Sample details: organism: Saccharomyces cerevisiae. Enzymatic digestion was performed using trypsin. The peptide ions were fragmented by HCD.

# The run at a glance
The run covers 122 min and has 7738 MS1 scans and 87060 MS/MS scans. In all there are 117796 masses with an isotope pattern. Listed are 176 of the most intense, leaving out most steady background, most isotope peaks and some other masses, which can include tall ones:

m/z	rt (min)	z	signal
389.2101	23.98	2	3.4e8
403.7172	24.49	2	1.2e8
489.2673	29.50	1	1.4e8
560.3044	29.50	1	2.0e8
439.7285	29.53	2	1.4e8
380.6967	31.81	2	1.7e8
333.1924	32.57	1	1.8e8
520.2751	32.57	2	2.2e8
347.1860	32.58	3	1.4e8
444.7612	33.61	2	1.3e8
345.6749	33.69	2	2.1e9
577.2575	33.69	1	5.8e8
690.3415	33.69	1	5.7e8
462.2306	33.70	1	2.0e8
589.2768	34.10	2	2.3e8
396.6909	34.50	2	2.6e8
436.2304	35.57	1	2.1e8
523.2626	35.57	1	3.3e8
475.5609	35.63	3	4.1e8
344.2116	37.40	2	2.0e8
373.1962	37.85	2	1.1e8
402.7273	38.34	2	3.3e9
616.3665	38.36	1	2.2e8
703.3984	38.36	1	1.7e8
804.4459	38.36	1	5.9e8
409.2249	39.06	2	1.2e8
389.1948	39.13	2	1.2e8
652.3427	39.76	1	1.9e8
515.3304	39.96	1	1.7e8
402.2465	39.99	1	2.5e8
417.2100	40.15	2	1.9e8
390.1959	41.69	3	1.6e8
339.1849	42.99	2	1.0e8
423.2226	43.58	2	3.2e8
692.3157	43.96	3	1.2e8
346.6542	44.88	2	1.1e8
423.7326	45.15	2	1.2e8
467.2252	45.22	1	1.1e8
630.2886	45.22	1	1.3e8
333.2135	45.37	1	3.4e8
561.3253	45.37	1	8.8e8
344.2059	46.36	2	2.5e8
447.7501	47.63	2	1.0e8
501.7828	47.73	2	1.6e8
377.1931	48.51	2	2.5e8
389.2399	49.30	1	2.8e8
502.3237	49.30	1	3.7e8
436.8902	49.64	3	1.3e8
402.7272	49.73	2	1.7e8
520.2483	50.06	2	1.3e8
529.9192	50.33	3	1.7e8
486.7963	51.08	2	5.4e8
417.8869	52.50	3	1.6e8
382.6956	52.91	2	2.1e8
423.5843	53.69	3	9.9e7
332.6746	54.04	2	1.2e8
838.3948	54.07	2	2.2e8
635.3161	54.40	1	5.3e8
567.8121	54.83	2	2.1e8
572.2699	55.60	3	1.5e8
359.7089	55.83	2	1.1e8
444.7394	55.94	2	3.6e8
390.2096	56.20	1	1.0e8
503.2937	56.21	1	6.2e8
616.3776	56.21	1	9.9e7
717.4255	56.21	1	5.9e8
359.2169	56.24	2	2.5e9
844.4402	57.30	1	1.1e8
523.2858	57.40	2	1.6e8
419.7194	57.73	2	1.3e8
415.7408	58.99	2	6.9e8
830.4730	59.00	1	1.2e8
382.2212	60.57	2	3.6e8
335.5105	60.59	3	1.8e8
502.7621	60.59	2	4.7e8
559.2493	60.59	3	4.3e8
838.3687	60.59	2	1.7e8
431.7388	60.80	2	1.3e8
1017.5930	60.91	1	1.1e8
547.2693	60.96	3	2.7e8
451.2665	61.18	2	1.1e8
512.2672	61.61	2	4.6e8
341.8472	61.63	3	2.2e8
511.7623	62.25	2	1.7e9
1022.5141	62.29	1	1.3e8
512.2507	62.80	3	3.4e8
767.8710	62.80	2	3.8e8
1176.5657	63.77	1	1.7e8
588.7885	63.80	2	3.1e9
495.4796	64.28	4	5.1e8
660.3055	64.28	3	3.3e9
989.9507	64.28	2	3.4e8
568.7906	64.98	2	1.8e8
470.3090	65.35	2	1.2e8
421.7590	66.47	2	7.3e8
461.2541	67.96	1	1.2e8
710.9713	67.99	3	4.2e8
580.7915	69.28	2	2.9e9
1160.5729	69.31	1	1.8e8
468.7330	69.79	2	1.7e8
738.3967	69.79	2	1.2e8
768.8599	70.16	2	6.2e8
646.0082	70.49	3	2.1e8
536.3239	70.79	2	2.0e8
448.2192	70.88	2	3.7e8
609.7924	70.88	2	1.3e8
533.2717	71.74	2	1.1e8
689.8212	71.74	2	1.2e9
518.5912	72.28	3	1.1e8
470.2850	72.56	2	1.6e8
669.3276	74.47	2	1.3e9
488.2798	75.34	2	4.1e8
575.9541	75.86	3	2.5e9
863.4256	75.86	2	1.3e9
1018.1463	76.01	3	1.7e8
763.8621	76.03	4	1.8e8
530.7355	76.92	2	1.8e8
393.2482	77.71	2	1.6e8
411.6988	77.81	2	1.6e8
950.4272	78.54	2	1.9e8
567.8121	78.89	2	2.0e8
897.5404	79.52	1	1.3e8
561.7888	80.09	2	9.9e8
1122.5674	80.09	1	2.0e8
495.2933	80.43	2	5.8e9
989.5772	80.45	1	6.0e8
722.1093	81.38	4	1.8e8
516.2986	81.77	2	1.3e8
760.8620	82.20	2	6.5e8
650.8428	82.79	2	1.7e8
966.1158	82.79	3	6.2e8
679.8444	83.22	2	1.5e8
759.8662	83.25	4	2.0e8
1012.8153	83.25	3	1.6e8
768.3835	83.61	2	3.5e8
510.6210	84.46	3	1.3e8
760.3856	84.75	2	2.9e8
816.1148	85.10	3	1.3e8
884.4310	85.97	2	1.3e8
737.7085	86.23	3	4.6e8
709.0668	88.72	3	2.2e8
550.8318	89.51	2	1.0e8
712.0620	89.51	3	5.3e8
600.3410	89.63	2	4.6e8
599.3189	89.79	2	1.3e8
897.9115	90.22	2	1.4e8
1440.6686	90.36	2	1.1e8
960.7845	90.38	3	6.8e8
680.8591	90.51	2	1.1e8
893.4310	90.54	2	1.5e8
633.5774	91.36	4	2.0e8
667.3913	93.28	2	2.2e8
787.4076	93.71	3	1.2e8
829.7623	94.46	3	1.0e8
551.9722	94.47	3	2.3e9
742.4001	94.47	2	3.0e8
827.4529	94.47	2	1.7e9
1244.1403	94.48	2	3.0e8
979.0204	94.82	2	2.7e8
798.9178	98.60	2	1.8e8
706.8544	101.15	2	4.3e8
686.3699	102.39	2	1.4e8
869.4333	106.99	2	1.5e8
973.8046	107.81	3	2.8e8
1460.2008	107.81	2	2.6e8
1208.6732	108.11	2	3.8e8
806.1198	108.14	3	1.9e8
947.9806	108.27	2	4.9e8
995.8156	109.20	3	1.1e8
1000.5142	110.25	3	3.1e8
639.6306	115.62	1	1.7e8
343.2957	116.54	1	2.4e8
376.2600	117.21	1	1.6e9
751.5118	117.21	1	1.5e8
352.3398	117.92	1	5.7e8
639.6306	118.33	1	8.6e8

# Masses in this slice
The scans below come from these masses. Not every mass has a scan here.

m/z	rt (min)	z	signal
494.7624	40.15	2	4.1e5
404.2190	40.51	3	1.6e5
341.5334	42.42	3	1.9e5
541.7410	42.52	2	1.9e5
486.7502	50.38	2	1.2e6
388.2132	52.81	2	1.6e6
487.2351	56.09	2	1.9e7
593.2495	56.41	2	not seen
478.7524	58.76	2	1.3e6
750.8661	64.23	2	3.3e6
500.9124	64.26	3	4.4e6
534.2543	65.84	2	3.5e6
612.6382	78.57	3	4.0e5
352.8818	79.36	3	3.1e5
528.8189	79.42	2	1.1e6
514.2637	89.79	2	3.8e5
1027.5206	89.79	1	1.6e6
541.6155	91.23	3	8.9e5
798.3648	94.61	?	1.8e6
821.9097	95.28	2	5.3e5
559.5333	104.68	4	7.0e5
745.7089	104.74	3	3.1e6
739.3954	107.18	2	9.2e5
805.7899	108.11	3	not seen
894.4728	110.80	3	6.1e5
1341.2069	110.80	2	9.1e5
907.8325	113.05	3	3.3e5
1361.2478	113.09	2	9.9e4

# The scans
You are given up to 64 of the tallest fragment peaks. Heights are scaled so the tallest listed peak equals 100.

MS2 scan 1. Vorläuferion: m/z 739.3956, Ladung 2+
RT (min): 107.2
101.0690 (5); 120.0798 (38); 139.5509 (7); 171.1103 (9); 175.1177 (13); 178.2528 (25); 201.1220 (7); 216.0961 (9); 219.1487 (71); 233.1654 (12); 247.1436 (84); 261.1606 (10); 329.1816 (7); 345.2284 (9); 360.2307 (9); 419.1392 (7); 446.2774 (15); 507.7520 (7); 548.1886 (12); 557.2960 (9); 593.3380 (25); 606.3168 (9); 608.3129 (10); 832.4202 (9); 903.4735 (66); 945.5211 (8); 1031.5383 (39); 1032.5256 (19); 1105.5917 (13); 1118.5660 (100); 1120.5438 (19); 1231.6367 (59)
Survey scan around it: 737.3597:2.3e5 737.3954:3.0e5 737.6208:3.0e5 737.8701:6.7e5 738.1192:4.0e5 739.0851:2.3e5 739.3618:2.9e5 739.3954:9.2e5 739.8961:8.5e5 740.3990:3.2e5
Best match: VFLSQYFFTGLR (prob. 0.99)
Fragment matches: {"120.0798": "immonium F", "175.1177": "y(1)", "201.1220": "int(LS)", "219.1487": "a(2)", "233.1654": "int(FL-CO)", "247.1436": "b(2)", "261.1606": "int(FL)", "329.1816": "int(LSQ)", "345.2284": "y(3)", "360.2307": "b(3)", "446.2774": "y(4)", "507.7520": "y(8)-NH3²⁺", "593.3380": "y(5)", "903.4735": "y(7)", "1031.5383": "y(8)", "1032.5256": "b(8)", "1118.5660": "y(9)", "1231.6367": "y(10)"}

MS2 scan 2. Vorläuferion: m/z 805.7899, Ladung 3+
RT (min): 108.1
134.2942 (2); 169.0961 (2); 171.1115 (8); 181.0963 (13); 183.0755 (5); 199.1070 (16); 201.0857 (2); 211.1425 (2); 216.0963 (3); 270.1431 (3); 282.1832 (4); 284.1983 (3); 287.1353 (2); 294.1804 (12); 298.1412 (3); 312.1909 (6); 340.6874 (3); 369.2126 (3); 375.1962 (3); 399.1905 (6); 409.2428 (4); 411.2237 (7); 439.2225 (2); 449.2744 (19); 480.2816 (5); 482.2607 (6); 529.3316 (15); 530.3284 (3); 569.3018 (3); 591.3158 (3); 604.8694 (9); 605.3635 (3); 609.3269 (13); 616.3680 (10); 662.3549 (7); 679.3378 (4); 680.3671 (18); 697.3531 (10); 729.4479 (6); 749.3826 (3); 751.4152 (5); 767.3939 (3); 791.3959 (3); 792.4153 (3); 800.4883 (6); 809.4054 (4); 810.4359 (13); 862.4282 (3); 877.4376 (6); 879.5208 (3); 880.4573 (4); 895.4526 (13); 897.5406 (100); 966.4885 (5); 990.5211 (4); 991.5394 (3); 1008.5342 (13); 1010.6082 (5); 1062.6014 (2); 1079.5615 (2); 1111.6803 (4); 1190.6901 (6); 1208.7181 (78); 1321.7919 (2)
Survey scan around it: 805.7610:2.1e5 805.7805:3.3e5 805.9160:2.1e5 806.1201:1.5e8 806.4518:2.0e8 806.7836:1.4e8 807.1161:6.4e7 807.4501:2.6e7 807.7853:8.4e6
Best match: unknown

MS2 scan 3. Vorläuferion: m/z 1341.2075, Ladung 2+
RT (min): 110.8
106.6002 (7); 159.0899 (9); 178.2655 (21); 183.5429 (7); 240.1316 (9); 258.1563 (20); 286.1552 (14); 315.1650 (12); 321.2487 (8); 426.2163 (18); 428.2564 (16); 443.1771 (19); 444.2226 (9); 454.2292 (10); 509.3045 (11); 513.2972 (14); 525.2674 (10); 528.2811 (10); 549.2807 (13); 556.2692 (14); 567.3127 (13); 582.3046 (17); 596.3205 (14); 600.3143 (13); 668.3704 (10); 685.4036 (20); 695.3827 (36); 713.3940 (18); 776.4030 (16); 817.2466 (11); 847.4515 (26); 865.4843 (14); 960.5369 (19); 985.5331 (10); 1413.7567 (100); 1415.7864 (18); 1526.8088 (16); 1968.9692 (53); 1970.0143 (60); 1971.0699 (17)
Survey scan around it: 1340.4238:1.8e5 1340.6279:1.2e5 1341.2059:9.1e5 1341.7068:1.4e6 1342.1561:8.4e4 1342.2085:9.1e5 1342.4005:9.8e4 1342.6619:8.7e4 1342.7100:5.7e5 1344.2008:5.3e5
Best match: WVGTVGIPTDEIPENILANISDSLK (prob. 0.90)
Fragment matches: {"159.0899": "immonium W", "258.1563": "a(2)", "286.1552": "b(2)", "315.1650": "int(NIS)", "426.2163": "b(4)-H2O", "443.1771": "int(PTDE)", "444.2226": "b(4)", "454.2292": "int(IPEN)", "549.2807": "y(5)", "567.3127": "int(PENIL)", "582.3046": "b(6)-H2O", "600.3143": "b(6)", "685.4036": "a(7)", "695.3827": "b(7)-H2O", "713.3940": "b(7)", "776.4030": "y(7)", "847.4515": "y(8)", "960.5369": "y(9)", "1413.7567": "y(13)"}

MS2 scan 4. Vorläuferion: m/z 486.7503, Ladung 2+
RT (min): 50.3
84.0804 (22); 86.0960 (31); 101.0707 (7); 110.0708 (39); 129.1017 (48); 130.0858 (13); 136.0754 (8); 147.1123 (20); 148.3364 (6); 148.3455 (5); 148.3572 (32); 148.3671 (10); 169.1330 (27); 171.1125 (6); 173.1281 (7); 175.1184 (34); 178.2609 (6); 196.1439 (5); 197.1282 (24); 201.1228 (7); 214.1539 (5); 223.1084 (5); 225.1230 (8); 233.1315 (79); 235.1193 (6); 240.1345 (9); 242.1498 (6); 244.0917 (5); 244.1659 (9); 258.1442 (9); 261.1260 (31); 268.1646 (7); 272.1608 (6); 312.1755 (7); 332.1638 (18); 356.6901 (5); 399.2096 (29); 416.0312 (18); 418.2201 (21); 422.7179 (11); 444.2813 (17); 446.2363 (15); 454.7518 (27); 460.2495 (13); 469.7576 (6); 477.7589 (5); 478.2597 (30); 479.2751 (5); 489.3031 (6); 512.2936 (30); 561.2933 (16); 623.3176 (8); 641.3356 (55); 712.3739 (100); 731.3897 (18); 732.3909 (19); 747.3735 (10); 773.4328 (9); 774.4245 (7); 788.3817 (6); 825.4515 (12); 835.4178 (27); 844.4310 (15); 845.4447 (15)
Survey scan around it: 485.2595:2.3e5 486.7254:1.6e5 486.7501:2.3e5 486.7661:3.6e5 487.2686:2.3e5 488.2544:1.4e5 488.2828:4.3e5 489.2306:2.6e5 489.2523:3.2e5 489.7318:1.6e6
Best match: M[Oxidation]LAELSHR (prob. 0.99)
Fragment matches: {"86.0960": "immonium L/I", "110.0708": "immonium H", "173.1281": "int(LS-CO)", "175.1184": "y(1)", "197.1282": "b(2)-CH4SO", "201.1228": "int(LS)", "233.1315": "a(2)", "261.1260": "b(2)", "268.1646": "b(3)-CH4SO", "312.1755": "y(2)", "332.1638": "b(3)", "356.6901": "y(6)²⁺", "399.2096": "y(3)", "454.7518": "p-CH4SO²⁺", "512.2936": "y(4)", "641.3356": "y(5)", "712.3739": "y(6)", "825.4515": "y(7)"}

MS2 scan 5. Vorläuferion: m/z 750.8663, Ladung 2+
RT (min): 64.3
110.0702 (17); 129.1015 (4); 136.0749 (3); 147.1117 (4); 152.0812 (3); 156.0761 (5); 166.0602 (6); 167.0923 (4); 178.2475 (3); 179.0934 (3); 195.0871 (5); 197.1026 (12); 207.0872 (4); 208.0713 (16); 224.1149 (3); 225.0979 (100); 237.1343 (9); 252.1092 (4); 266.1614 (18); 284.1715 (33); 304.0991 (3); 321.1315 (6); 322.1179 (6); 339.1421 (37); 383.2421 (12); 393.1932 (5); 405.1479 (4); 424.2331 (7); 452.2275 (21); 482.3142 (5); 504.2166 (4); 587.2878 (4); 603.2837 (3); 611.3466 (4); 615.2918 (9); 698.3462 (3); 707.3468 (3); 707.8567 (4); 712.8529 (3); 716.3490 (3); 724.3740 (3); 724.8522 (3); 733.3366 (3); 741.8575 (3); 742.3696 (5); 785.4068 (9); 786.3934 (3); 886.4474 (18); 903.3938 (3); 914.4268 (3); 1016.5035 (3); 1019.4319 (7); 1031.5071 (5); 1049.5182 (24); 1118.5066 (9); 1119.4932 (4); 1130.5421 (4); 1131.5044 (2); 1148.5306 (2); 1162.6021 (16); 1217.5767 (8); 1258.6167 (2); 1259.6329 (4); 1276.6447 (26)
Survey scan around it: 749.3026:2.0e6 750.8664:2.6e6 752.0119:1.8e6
Best match: SHNLYTC[+71.0371]EVVHK (prob. 0.90)
Fragment matches: {"110.0702": "immonium H", "129.1015": "y(1)-H2O", "136.0749": "immonium Y", "147.1117": "y(1)", "197.1026": "a(2)", "207.0872": "b(2)-H2O", "224.1149": "int(HN-CO)", "225.0979": "b(2)", "237.1343": "int(VH)", "252.1092": "int(HN)", "266.1614": "y(2)-H2O", "284.1715": "y(2)", "304.0991": "int(C[+71.0371]E)", "321.1315": "b(3)-H2O", "322.1179": "b(3)-NH3", "339.1421": "b(3)", "383.2421": "y(3)", "405.1479": "int(TC[+71.0371]E)", "424.2331": "a(4)", "452.2275": "b(4)", "482.3142": "y(4)", "504.2166": "int(TC[+71.0371]EV)", "611.3466": "y(5)", "615.2918": "b(5)", "698.3462": "y(11)-H2O²⁺", "707.3468": "y(11)²⁺", "716.3490": "b(6)", "741.8575": "p-H2O²⁺", "742.3696": "p-NH3²⁺", "785.4068": "y(6)", "886.4474": "y(7)", "1019.4319": "b(8)", "1031.5071": "y(8)-H2O", "1049.5182": "y(8)", "1118.5066": "b(9)", "1162.6021": "y(9)", "1217.5767": "b(10)", "1258.6167": "y(10)-H2O", "1259.6329": "y(10)-NH3", "1276.6447": "y(10)"}

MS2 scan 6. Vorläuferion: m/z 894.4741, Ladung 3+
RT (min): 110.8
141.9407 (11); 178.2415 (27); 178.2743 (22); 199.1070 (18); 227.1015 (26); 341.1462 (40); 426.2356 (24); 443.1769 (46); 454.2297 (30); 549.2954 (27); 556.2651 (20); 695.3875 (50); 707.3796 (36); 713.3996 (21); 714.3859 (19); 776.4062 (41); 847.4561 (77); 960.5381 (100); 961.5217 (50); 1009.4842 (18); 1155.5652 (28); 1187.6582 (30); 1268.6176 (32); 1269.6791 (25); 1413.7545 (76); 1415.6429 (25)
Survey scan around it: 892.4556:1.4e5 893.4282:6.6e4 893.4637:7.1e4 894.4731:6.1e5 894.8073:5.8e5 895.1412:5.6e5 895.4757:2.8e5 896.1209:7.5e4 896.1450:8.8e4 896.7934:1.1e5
The same neutral mass as scan 3, at another charge and at about the same time. The peaks in common include scan 3's b(7), y(7), y(8), y(9) and y(13).
Best match: WVGTVGIPTDEIPENILANISDSLK (prob. 0.90)
Fragment matches: {"199.1070": "int(PT)", "227.1015": "int(PE)", "341.1462": "int(PEN)", "443.1769": "int(PTDE)", "454.2297": "int(IPEN)", "549.2954": "y(5)", "695.3875": "b(7)-H2O", "707.3796": "y(13)²⁺", "713.3996": "b(7)", "776.4062": "y(7)", "847.4561": "y(8)", "960.5381": "y(9)", "1155.5652": "b(11)", "1187.6582": "y(11)", "1413.7545": "y(13)"}

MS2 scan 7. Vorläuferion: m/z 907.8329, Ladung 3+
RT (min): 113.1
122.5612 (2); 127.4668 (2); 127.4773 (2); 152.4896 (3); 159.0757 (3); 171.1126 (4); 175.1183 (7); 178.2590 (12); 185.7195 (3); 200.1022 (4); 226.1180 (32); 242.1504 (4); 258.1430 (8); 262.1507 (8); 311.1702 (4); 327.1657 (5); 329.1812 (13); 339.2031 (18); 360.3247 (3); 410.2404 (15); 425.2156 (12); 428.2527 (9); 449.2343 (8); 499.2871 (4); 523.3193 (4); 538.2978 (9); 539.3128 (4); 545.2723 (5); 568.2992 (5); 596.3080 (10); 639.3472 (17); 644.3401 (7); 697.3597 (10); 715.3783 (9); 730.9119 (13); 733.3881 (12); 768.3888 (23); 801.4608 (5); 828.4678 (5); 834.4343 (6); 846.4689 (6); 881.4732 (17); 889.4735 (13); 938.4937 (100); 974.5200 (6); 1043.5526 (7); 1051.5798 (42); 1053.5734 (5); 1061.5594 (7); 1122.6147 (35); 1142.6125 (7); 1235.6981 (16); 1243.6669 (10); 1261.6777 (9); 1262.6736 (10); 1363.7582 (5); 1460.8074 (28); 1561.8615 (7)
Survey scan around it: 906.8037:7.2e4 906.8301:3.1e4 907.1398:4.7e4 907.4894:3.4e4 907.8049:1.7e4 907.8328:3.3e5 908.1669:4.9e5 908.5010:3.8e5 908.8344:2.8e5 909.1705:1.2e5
Best match: TGVAVASFLQSVTPQLALGLETLYSR (prob. 0.99)
Fragment matches: {"159.0757": "b(2)", "171.1126": "int(VA)", "175.1183": "y(1)", "226.1180": "int(PQ)", "242.1504": "int(LQ)", "258.1430": "b(3)", "262.1507": "y(2)", "311.1702": "b(4)-H2O", "327.1657": "int(TPQ)", "329.1812": "b(4)", "339.2031": "int(PQL)", "410.2404": "b(5)-H2O", "425.2156": "y(3)", "428.2527": "b(5)", "499.2871": "b(6)", "538.2978": "y(4)", "639.3472": "y(5)", "715.3783": "b(8)-H2O", "730.9119": "y(13)²⁺", "733.3881": "b(8)", "768.3888": "y(6)", "828.4678": "b(9)-H2O", "846.4689": "b(9)", "881.4732": "y(7)", "938.4937": "y(8)", "974.5200": "b(10)", "1043.5526": "b(11)-H2O", "1051.5798": "y(9)", "1061.5594": "b(11)", "1122.6147": "y(10)", "1142.6125": "b(12)-H2O", "1235.6981": "y(11)", "1243.6669": "b(13)-H2O", "1261.6777": "b(13)", "1262.6736": "b(13) iso1", "1363.7582": "y(12)", "1460.8074": "y(13)", "1561.8615": "y(14)"}

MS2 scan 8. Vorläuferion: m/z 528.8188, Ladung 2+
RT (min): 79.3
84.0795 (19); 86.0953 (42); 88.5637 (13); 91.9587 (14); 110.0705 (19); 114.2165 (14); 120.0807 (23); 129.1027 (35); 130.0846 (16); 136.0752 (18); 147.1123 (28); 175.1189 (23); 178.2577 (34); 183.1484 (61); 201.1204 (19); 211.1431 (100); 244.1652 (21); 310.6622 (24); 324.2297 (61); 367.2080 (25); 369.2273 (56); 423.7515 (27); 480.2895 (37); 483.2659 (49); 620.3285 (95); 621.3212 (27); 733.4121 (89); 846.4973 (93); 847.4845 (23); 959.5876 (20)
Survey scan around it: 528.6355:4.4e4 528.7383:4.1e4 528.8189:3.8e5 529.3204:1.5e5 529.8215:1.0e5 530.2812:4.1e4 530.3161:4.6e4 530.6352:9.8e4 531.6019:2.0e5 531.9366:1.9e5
Best match: PLLLHNPPR (prob. 0.99)
Fragment matches: {"86.0953": "immonium L/I", "110.0705": "immonium H", "175.1189": "y(1)", "183.1484": "a(2)", "211.1431": "b(2)", "310.6622": "y(5)²⁺", "324.2297": "b(3)", "367.2080": "y(6)²⁺", "369.2273": "y(3)", "423.7515": "y(7)²⁺", "480.2895": "y(8)²⁺", "483.2659": "y(4)", "620.3285": "y(5)", "733.4121": "y(6)", "846.4973": "y(7)", "959.5876": "y(8)"}

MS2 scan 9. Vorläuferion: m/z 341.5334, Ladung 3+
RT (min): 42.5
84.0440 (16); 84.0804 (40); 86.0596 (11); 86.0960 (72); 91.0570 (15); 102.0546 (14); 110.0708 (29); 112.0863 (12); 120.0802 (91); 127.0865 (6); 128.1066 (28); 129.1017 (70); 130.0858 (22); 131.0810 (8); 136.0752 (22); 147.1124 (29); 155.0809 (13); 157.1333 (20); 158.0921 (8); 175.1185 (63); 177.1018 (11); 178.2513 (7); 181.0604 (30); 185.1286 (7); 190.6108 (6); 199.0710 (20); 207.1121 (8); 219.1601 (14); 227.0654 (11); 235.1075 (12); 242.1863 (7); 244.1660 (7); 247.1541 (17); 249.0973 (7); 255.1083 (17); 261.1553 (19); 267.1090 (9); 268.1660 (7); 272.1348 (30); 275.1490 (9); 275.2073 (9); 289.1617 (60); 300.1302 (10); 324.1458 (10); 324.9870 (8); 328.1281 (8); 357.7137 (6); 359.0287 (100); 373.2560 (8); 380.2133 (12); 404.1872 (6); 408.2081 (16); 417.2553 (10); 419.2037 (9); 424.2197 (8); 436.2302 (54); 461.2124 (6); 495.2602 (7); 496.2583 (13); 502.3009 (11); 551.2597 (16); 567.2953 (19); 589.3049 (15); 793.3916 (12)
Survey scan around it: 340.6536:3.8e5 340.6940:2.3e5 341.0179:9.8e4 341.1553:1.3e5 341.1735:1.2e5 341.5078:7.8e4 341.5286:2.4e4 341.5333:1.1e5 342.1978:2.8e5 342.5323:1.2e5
Best match: RNHIEVVR (prob. 0.90)
Fragment matches: {"84.0440": "immonium E-H2O", "86.0960": "immonium L/I", "102.0546": "immonium E", "110.0708": "immonium H", "112.0863": "immonium R-NH3", "158.0921": "y(1)-NH3", "175.1185": "y(1)", "261.1553": "b(4)²⁺", "373.2560": "y(3)", "380.2133": "a(3)", "408.2081": "b(3)", "502.3009": "y(4)"}

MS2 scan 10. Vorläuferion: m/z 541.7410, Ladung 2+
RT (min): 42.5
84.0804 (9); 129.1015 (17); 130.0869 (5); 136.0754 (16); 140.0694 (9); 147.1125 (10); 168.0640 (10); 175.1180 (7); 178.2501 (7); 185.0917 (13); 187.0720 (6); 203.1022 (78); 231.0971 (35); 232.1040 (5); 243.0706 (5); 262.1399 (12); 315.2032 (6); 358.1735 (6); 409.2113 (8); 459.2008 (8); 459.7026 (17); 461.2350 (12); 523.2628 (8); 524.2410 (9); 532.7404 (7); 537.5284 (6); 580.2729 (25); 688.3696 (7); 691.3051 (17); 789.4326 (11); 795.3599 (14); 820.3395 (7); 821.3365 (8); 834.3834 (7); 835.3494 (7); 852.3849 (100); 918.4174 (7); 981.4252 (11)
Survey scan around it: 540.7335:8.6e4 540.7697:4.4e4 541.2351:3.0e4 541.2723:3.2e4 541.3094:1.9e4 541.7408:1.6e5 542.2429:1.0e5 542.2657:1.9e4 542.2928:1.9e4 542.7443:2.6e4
Best match: TEGSQGNFDK (prob. 0.99)
Fragment matches: {"84.0804": "immonium K-NH3", "129.1015": "y(1)-H2O", "130.0869": "y(1)-NH3", "147.1125": "y(1)", "187.0720": "int(EG)", "203.1022": "a(2)", "231.0971": "b(2)", "262.1399": "y(2)", "409.2113": "y(3)", "532.7404": "p-H2O²⁺", "580.2729": "y(5)", "691.3051": "y(6)-NH3", "795.3599": "y(7)", "821.3365": "b(8)", "834.3834": "y(8)-H2O", "835.3494": "y(8)-NH3", "852.3849": "y(8)", "981.4252": "y(9)"}

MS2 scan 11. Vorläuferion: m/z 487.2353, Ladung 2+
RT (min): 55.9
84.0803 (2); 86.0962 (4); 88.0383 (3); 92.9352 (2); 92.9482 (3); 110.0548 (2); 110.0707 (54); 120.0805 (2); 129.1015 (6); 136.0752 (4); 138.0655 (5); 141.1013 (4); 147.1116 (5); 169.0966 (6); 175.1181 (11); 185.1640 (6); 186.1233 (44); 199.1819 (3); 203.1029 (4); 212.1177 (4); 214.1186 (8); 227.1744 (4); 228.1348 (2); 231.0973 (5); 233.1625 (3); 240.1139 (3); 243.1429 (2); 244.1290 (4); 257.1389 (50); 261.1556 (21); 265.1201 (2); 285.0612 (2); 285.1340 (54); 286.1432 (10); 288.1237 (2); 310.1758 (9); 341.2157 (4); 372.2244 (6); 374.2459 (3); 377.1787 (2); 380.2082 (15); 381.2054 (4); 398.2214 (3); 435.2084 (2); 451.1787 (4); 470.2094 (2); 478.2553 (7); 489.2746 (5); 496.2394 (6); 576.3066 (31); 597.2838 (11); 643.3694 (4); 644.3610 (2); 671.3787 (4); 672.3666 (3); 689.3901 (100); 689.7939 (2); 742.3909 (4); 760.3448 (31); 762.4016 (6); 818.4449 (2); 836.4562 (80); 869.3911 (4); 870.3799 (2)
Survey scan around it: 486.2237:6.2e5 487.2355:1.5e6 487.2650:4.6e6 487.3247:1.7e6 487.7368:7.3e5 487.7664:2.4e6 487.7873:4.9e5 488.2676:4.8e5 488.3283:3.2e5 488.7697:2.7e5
Best match: NVYTGEYK (prob. 0.98)
Fragment matches: {"84.0803": "immonium K-NH3", "129.1015": "y(1)-H2O", "136.0752": "immonium Y", "147.1116": "y(1)", "186.1233": "a(2)", "214.1186": "b(2)", "310.1758": "y(2)", "377.1787": "b(3)", "496.2394": "y(4)", "597.2838": "y(5)", "760.3448": "y(6)"}

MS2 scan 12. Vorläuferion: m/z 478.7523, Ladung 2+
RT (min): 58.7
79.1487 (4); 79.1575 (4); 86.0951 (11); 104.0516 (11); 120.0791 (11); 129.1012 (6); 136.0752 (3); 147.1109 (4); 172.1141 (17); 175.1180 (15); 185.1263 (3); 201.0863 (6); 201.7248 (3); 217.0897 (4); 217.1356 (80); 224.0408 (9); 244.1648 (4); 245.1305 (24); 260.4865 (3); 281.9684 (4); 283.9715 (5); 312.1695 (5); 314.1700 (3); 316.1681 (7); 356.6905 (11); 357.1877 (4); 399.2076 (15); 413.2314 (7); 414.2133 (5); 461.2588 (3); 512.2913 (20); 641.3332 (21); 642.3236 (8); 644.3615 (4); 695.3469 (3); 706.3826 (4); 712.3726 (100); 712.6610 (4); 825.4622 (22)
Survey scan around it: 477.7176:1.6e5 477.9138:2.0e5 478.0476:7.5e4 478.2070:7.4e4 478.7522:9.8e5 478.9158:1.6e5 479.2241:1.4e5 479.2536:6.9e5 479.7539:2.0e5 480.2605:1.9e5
Against scan 4, this peptide measures about 16.00 Da lighter. Recurring here: that scan's y(1), y(3), y(4), y(5), y(6), y(6)²⁺ and y(7). Moved by the same mass: scan 4's b(2) to 245.1305, b(3) to 316.1681.
Best match: MLAELSHR (prob. 0.99)
Fragment matches: {"86.0951": "immonium L/I", "104.0516": "immonium M", "175.1180": "y(1)", "185.1263": "int(LA)", "201.0863": "int(AE)", "217.1356": "a(2)", "245.1305": "b(2)", "314.1700": "int(LAE)", "316.1681": "b(3)", "356.6905": "y(6)²⁺", "399.2076": "y(3)", "413.2314": "y(7)²⁺", "512.2913": "y(4)", "641.3332": "y(5)", "695.3469": "y(6)-NH3", "712.3726": "y(6)", "825.4622": "y(7)"}

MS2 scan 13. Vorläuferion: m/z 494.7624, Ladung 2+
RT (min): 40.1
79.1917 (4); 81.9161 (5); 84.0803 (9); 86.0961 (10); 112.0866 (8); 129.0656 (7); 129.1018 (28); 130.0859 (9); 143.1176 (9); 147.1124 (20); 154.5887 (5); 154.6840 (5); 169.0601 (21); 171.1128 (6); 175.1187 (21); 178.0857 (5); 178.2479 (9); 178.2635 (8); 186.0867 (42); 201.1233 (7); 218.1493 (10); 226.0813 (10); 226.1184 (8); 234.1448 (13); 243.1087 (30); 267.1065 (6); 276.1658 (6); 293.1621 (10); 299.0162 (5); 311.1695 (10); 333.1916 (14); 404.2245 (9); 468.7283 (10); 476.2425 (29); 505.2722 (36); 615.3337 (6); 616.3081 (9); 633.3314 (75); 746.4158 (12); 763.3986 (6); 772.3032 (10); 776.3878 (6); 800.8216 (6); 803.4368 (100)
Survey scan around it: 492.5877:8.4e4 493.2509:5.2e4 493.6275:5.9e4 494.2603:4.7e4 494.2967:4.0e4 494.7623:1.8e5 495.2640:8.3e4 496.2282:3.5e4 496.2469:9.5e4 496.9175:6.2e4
Best match: GQGIQTQTR (prob. 0.99)
Fragment matches: {"86.0961": "immonium L/I", "112.0866": "immonium R-NH3", "143.1176": "int(GI-CO)", "169.0601": "b(2)-NH3", "171.1128": "int(GI)", "175.1187": "y(1)", "186.0867": "b(2)", "226.0813": "b(3)-NH3", "243.1087": "b(3)", "276.1658": "y(2)", "404.2245": "y(3)", "505.2722": "y(4)", "616.3081": "y(5)-NH3", "633.3314": "y(5)", "746.4158": "y(6)", "803.4368": "y(7)"}

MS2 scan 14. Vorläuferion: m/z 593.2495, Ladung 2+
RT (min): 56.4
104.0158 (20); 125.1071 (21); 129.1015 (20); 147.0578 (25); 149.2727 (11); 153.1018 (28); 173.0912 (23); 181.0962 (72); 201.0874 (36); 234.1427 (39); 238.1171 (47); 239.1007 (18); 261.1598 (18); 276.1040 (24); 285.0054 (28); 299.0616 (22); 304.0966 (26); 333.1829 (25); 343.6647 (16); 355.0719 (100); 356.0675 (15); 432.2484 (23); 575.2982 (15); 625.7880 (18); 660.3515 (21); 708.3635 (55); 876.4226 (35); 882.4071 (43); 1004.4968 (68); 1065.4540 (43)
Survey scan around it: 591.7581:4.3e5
Best match: C[+71.0371]EC[+71.0371]PETFSK (prob. 0.90)
Fragment matches: {"129.1015": "y(1)-H2O", "147.0578": "a(1)", "234.1427": "y(2)", "276.1040": "a(2)", "304.0966": "b(2)", "708.3635": "y(6)", "882.4071": "y(7)"}

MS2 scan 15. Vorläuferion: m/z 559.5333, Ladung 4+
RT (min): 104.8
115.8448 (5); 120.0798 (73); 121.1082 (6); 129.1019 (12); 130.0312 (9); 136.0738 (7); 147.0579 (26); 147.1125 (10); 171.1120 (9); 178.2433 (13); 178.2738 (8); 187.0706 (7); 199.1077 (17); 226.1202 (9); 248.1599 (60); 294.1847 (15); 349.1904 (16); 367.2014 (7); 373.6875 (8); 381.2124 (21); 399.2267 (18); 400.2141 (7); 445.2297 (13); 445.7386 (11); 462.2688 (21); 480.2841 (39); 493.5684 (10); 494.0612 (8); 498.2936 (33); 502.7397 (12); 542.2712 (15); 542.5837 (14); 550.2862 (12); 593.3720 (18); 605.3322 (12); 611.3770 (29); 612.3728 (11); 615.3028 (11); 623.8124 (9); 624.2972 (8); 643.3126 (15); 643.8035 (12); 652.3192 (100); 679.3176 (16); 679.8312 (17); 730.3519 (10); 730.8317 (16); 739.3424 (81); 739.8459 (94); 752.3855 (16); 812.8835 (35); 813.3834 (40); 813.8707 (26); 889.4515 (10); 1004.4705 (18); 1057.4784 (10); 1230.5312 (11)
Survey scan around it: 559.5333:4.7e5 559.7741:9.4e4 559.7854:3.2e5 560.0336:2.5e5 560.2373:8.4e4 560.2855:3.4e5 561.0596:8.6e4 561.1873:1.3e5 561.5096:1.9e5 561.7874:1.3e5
Best match: PTLSVLFC[+71.0371]GEIDHFKNDTK (prob. 0.90)
Fragment matches: {"120.0798": "immonium F", "129.1019": "y(1)-H2O", "147.1125": "y(1)", "171.1120": "a(2)", "187.0706": "int(GE)", "199.1077": "b(2)", "248.1599": "y(2)", "294.1847": "b(3)-H2O", "381.2124": "b(4)-H2O", "399.2267": "b(4)", "445.2297": "y(7)²⁺", "480.2841": "b(5)-H2O", "498.2936": "b(5)", "502.7397": "y(8)²⁺", "550.2862": "y(9)-H2O²⁺", "593.3720": "b(6)-H2O", "605.3322": "y(5)", "611.3770": "b(6)", "615.3028": "y(10)-NH3²⁺", "623.8124": "y(10)²⁺", "643.3126": "y(11)-H2O²⁺", "643.8035": "y(11)-NH3²⁺", "652.3192": "y(11)²⁺", "730.8317": "y(12)-NH3²⁺", "739.3424": "y(12)²⁺", "739.8459": "y(12)²⁺ iso1", "752.3855": "y(6)", "812.8835": "y(13)²⁺", "813.3834": "y(13)²⁺ iso1", "889.4515": "y(7)", "1004.4705": "y(8)"}

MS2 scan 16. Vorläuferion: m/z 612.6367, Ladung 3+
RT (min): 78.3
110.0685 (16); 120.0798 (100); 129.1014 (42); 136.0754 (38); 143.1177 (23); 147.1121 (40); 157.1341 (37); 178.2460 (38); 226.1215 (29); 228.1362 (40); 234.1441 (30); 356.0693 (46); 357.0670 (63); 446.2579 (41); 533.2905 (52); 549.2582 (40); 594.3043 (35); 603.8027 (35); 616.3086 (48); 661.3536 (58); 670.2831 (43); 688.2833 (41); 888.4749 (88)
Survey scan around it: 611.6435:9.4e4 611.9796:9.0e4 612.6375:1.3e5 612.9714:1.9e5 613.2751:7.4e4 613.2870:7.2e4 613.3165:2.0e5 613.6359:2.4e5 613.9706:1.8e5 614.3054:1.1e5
Best match: EQC[+71.0371]QGALFGAVQSPTTK (prob. 0.90)
Fragment matches: {"120.0798": "immonium F", "129.1014": "y(1)-H2O", "147.1121": "y(1)", "446.2579": "y(4)", "533.2905": "y(5)", "661.3536": "y(6)", "888.4749": "y(9)"}

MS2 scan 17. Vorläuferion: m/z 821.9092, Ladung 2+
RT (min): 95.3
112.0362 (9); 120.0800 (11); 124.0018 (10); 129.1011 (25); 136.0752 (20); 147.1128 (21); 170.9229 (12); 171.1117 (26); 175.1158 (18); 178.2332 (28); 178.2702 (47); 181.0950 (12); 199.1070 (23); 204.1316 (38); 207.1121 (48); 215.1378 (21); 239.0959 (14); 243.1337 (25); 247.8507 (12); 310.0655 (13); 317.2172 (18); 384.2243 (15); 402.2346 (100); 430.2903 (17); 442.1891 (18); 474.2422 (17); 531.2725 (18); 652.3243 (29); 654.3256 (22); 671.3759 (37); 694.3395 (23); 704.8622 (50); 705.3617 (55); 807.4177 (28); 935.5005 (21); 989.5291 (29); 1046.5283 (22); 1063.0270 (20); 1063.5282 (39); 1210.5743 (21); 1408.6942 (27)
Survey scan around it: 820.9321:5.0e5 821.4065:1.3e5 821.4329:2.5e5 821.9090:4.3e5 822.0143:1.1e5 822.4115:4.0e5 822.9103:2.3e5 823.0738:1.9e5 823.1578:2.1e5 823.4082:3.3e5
Best match: SFPTFQQLYEPGTK (prob. 0.99)
Fragment matches: {"120.0800": "immonium F", "129.1011": "y(1)-H2O", "136.0752": "immonium Y", "147.1128": "y(1)", "171.1117": "int(PT-CO)", "181.0950": "int(PT-H2O)", "199.1070": "int(PT)", "207.1121": "a(2)", "384.2243": "y(4)-H2O", "402.2346": "y(4)", "531.2725": "y(5)", "694.3395": "y(6)", "704.8622": "y(12)²⁺", "705.3617": "y(12)²⁺ iso1", "807.4177": "y(7)", "935.5005": "y(8)", "1046.5283": "y(9)-NH3", "1063.5282": "y(9)", "1408.6942": "y(12)"}

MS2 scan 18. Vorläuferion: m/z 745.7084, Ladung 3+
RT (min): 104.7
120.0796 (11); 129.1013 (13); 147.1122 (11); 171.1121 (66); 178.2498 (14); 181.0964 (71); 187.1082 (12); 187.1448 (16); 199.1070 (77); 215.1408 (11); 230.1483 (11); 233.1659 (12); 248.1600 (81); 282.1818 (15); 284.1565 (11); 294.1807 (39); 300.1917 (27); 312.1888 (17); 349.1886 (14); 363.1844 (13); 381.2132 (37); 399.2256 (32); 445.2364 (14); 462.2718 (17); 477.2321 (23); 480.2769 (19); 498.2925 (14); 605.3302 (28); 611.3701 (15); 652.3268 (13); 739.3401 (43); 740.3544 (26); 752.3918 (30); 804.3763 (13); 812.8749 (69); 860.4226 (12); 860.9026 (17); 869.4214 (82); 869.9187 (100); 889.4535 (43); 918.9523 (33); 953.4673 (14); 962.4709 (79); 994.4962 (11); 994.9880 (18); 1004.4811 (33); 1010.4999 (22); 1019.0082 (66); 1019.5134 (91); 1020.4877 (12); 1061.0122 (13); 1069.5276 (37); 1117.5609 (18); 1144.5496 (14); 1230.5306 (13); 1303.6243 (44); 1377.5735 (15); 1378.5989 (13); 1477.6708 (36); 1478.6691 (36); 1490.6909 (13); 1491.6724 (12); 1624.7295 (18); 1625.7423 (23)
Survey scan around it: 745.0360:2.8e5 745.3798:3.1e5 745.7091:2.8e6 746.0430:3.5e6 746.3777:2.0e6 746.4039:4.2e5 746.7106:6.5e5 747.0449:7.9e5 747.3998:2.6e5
The same neutral mass as scan 15, at another charge and at about the same time. Recurring here: scan 15's y(5), y(6), y(7), y(7)²⁺, y(8), y(11)²⁺, y(12)²⁺ and y(13)²⁺.
Best match: PTLSVLFC[+71.0371]GEIDHFKNDTK (prob. 0.90)
Fragment matches: {"120.0796": "immonium F", "129.1013": "y(1)-H2O", "147.1122": "y(1)", "171.1121": "a(2)", "181.0964": "b(2)-H2O", "187.1082": "int(SV)", "187.1448": "int(TL-CO)", "199.1070": "b(2)", "215.1408": "int(TL)", "230.1483": "y(2)-H2O", "248.1600": "y(2)", "282.1818": "int(LSV-H2O)", "294.1807": "b(3)-H2O", "300.1917": "int(LSV)", "312.1888": "b(3)", "363.1844": "y(3)", "381.2132": "b(4)-H2O", "399.2256": "b(4)", "445.2364": "y(7)²⁺", "477.2321": "y(4)", "480.2769": "b(5)-H2O", "498.2925": "b(5)", "605.3302": "y(5)", "611.3701": "b(6)", "652.3268": "y(11)²⁺", "739.3401": "y(12)²⁺", "752.3918": "y(6)", "804.3763": "y(13)-NH3²⁺", "812.8749": "y(13)²⁺", "860.4226": "y(14)-H2O²⁺", "860.9026": "y(14)-NH3²⁺", "869.4214": "y(14)²⁺", "869.9187": "y(14)²⁺ iso1", "889.4535": "y(7)", "918.9523": "y(15)²⁺", "953.4673": "y(16)-H2O²⁺", "962.4709": "y(16)²⁺", "994.4962": "b(17)²⁺", "1004.4811": "y(8)", "1010.4999": "y(17)-NH3²⁺", "1019.0082": "y(17)²⁺", "1019.5134": "y(17)²⁺ iso1", "1061.0122": "y(18)-NH3²⁺", "1069.5276": "y(18)²⁺", "1117.5609": "y(9)", "1303.6243": "y(11)", "1477.6708": "y(12)", "1478.6691": "y(12) iso1", "1624.7295": "y(13)", "1625.7423": "y(13) iso1"}

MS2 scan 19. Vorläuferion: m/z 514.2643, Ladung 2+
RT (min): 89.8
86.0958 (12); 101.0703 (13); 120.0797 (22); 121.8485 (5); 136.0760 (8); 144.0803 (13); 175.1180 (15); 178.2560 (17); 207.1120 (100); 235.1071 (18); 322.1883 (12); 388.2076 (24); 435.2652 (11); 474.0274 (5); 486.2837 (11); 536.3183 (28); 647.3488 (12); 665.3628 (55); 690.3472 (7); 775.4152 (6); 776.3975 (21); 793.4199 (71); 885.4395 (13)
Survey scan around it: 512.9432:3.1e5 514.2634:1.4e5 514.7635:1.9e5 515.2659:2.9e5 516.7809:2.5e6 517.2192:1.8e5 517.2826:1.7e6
Best match: SFQETLFR (prob. 0.99)
Fragment matches: {"86.0958": "immonium L/I", "101.0703": "immonium Q", "120.0797": "immonium F", "175.1180": "y(1)", "207.1120": "a(2)", "235.1071": "b(2)", "322.1883": "y(2)", "388.2076": "y(6)-H2O²⁺", "435.2652": "y(3)", "536.3183": "y(4)", "647.3488": "y(5)-H2O", "665.3628": "y(5)", "775.4152": "y(6)-H2O", "776.3975": "y(6)-NH3", "793.4199": "y(6)"}

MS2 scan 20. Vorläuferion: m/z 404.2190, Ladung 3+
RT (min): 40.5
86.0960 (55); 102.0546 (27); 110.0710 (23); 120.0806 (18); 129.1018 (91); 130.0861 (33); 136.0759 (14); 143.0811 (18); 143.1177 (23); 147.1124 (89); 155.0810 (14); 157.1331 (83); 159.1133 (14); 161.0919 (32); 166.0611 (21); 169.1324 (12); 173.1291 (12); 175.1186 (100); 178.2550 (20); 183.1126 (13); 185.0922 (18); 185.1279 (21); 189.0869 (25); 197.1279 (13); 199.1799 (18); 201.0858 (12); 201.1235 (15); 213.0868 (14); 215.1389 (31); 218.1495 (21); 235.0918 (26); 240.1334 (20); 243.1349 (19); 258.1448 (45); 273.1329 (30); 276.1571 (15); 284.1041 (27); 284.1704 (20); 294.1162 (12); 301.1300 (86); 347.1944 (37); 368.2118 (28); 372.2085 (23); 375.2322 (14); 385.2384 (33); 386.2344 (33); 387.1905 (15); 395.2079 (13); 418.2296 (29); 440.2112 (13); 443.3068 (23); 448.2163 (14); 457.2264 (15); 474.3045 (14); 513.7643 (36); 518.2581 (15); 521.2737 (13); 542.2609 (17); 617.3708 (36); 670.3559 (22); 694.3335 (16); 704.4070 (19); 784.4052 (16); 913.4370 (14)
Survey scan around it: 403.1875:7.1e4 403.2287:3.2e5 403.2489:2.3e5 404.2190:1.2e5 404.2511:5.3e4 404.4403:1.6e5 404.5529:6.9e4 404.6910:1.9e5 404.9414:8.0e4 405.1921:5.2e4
Best match: ALLENKEEHK (prob. 0.99)
Fragment matches: {"86.0960": "immonium L/I", "102.0546": "immonium E", "110.0710": "immonium H", "129.1018": "y(1)-H2O", "130.0861": "y(1)-NH3", "147.1124": "y(1)", "157.1331": "a(2)", "185.1279": "b(2)", "284.1704": "y(2)", "387.1905": "int(KEE)", "395.2079": "y(3)-H2O", "448.2163": "y(7)-H2O²⁺", "457.2264": "y(7)²⁺", "513.7643": "y(8)²⁺", "542.2609": "y(4)", "670.3559": "y(5)", "784.4052": "y(6)", "913.4370": "y(7)"}

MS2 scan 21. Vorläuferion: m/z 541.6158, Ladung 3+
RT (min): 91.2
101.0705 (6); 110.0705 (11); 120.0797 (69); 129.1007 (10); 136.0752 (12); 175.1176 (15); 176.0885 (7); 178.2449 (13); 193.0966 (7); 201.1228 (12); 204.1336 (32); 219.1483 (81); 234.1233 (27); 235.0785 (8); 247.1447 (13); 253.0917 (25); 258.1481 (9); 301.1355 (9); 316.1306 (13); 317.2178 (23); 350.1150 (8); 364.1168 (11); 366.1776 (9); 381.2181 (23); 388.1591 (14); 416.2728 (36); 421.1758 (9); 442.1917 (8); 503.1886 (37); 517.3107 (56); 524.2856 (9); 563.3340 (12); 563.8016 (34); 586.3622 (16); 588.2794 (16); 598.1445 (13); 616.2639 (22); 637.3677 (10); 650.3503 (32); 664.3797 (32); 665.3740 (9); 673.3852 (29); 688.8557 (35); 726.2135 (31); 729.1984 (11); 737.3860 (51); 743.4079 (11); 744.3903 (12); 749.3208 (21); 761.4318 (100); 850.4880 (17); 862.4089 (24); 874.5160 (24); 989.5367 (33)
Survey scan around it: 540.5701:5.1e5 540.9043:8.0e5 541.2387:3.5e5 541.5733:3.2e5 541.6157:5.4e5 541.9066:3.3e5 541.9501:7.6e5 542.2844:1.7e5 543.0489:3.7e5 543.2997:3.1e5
Best match: FVSYHDLPFTLQR (prob. 0.99)
Fragment matches: {"101.0705": "immonium Q", "110.0705": "immonium H", "120.0797": "immonium F", "136.0752": "immonium Y", "175.1176": "y(1)", "219.1483": "a(2)", "247.1447": "b(2)", "253.0917": "int(HD)", "366.1776": "int(HDL)", "381.2181": "y(6)²⁺", "388.1591": "int(SYH)", "503.1886": "int(SYHD)", "517.3107": "y(4)", "563.8016": "y(9)²⁺", "664.3797": "y(5)", "688.8557": "y(11)²⁺", "743.4079": "y(6)-H2O", "749.3208": "b(6)", "761.4318": "y(6)", "862.4089": "b(7)", "874.5160": "y(7)", "989.5367": "y(8)"}

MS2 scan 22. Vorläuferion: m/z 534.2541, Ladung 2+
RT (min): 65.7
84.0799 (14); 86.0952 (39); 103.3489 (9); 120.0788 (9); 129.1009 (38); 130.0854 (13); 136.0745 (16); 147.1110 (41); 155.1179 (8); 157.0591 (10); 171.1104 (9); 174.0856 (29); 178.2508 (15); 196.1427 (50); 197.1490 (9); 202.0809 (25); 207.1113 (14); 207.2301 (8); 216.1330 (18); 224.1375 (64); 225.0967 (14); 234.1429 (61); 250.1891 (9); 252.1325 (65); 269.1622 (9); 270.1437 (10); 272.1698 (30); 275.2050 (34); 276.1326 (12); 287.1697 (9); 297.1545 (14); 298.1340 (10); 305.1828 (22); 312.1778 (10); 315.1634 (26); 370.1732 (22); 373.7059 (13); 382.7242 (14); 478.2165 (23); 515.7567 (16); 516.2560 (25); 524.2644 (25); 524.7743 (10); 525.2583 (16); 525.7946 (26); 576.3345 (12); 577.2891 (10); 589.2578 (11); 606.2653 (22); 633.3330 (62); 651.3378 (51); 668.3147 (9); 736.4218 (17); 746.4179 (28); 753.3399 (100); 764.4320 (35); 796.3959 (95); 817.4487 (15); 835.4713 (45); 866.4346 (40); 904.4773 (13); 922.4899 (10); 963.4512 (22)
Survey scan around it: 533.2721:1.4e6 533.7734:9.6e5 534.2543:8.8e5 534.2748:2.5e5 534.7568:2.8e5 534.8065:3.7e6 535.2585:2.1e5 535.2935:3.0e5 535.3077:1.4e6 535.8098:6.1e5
Best match: NSLFQEDSK (prob. 0.99)
Fragment matches: {"84.0799": "immonium K-NH3", "86.0952": "immonium L/I", "120.0788": "immonium F", "129.1009": "y(1)-H2O", "130.0854": "y(1)-NH3", "147.1110": "y(1)", "174.0856": "a(2)", "202.0809": "b(2)", "216.1330": "y(2)-H2O", "234.1429": "y(2)", "287.1697": "a(3)", "297.1545": "b(3)-H2O", "298.1340": "b(3)-NH3", "315.1634": "b(3)", "478.2165": "y(4)", "525.2583": "p-H2O²⁺", "589.2578": "y(5)-NH3", "606.2653": "y(5)", "753.3399": "y(6)", "866.4346": "y(7)"}

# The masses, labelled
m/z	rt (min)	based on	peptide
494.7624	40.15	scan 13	GQGIQTQTR
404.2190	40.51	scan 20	ALLENKEEHK
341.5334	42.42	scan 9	RNHIEVVR
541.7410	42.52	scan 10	TEGSQGNFDK
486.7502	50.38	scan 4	M[Oxidation]LAELSHR
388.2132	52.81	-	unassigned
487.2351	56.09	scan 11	NVYTGEYK
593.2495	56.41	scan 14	C[+71.0371]EC[+71.0371]PETFSK
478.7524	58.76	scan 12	MLAELSHR
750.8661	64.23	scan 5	SHNLYTC[+71.0371]EVVHK
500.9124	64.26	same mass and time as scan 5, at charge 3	SHNLYTC[+71.0371]EVVHK
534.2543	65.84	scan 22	NSLFQEDSK
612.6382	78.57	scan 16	EQC[+71.0371]QGALFGAVQSPTTK
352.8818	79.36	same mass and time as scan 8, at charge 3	PLLLHNPPR
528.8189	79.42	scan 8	PLLLHNPPR
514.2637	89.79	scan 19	SFQETLFR
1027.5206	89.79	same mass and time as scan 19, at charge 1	SFQETLFR
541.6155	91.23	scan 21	FVSYHDLPFTLQR
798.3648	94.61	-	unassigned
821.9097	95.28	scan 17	SFPTFQQLYEPGTK
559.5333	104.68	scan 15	PTLSVLFC[+71.0371]GEIDHFKNDTK
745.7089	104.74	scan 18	PTLSVLFC[+71.0371]GEIDHFKNDTK
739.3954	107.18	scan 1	VFLSQYFFTGLR
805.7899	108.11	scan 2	unassigned
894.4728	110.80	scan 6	WVGTVGIPTDEIPENILANISDSLK
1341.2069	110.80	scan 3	WVGTVGIPTDEIPENILANISDSLK
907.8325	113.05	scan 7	TGVAVASFLQSVTPQLALGLETLYSR
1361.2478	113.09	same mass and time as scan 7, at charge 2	TGVAVASFLQSVTPQLALGLETLYSR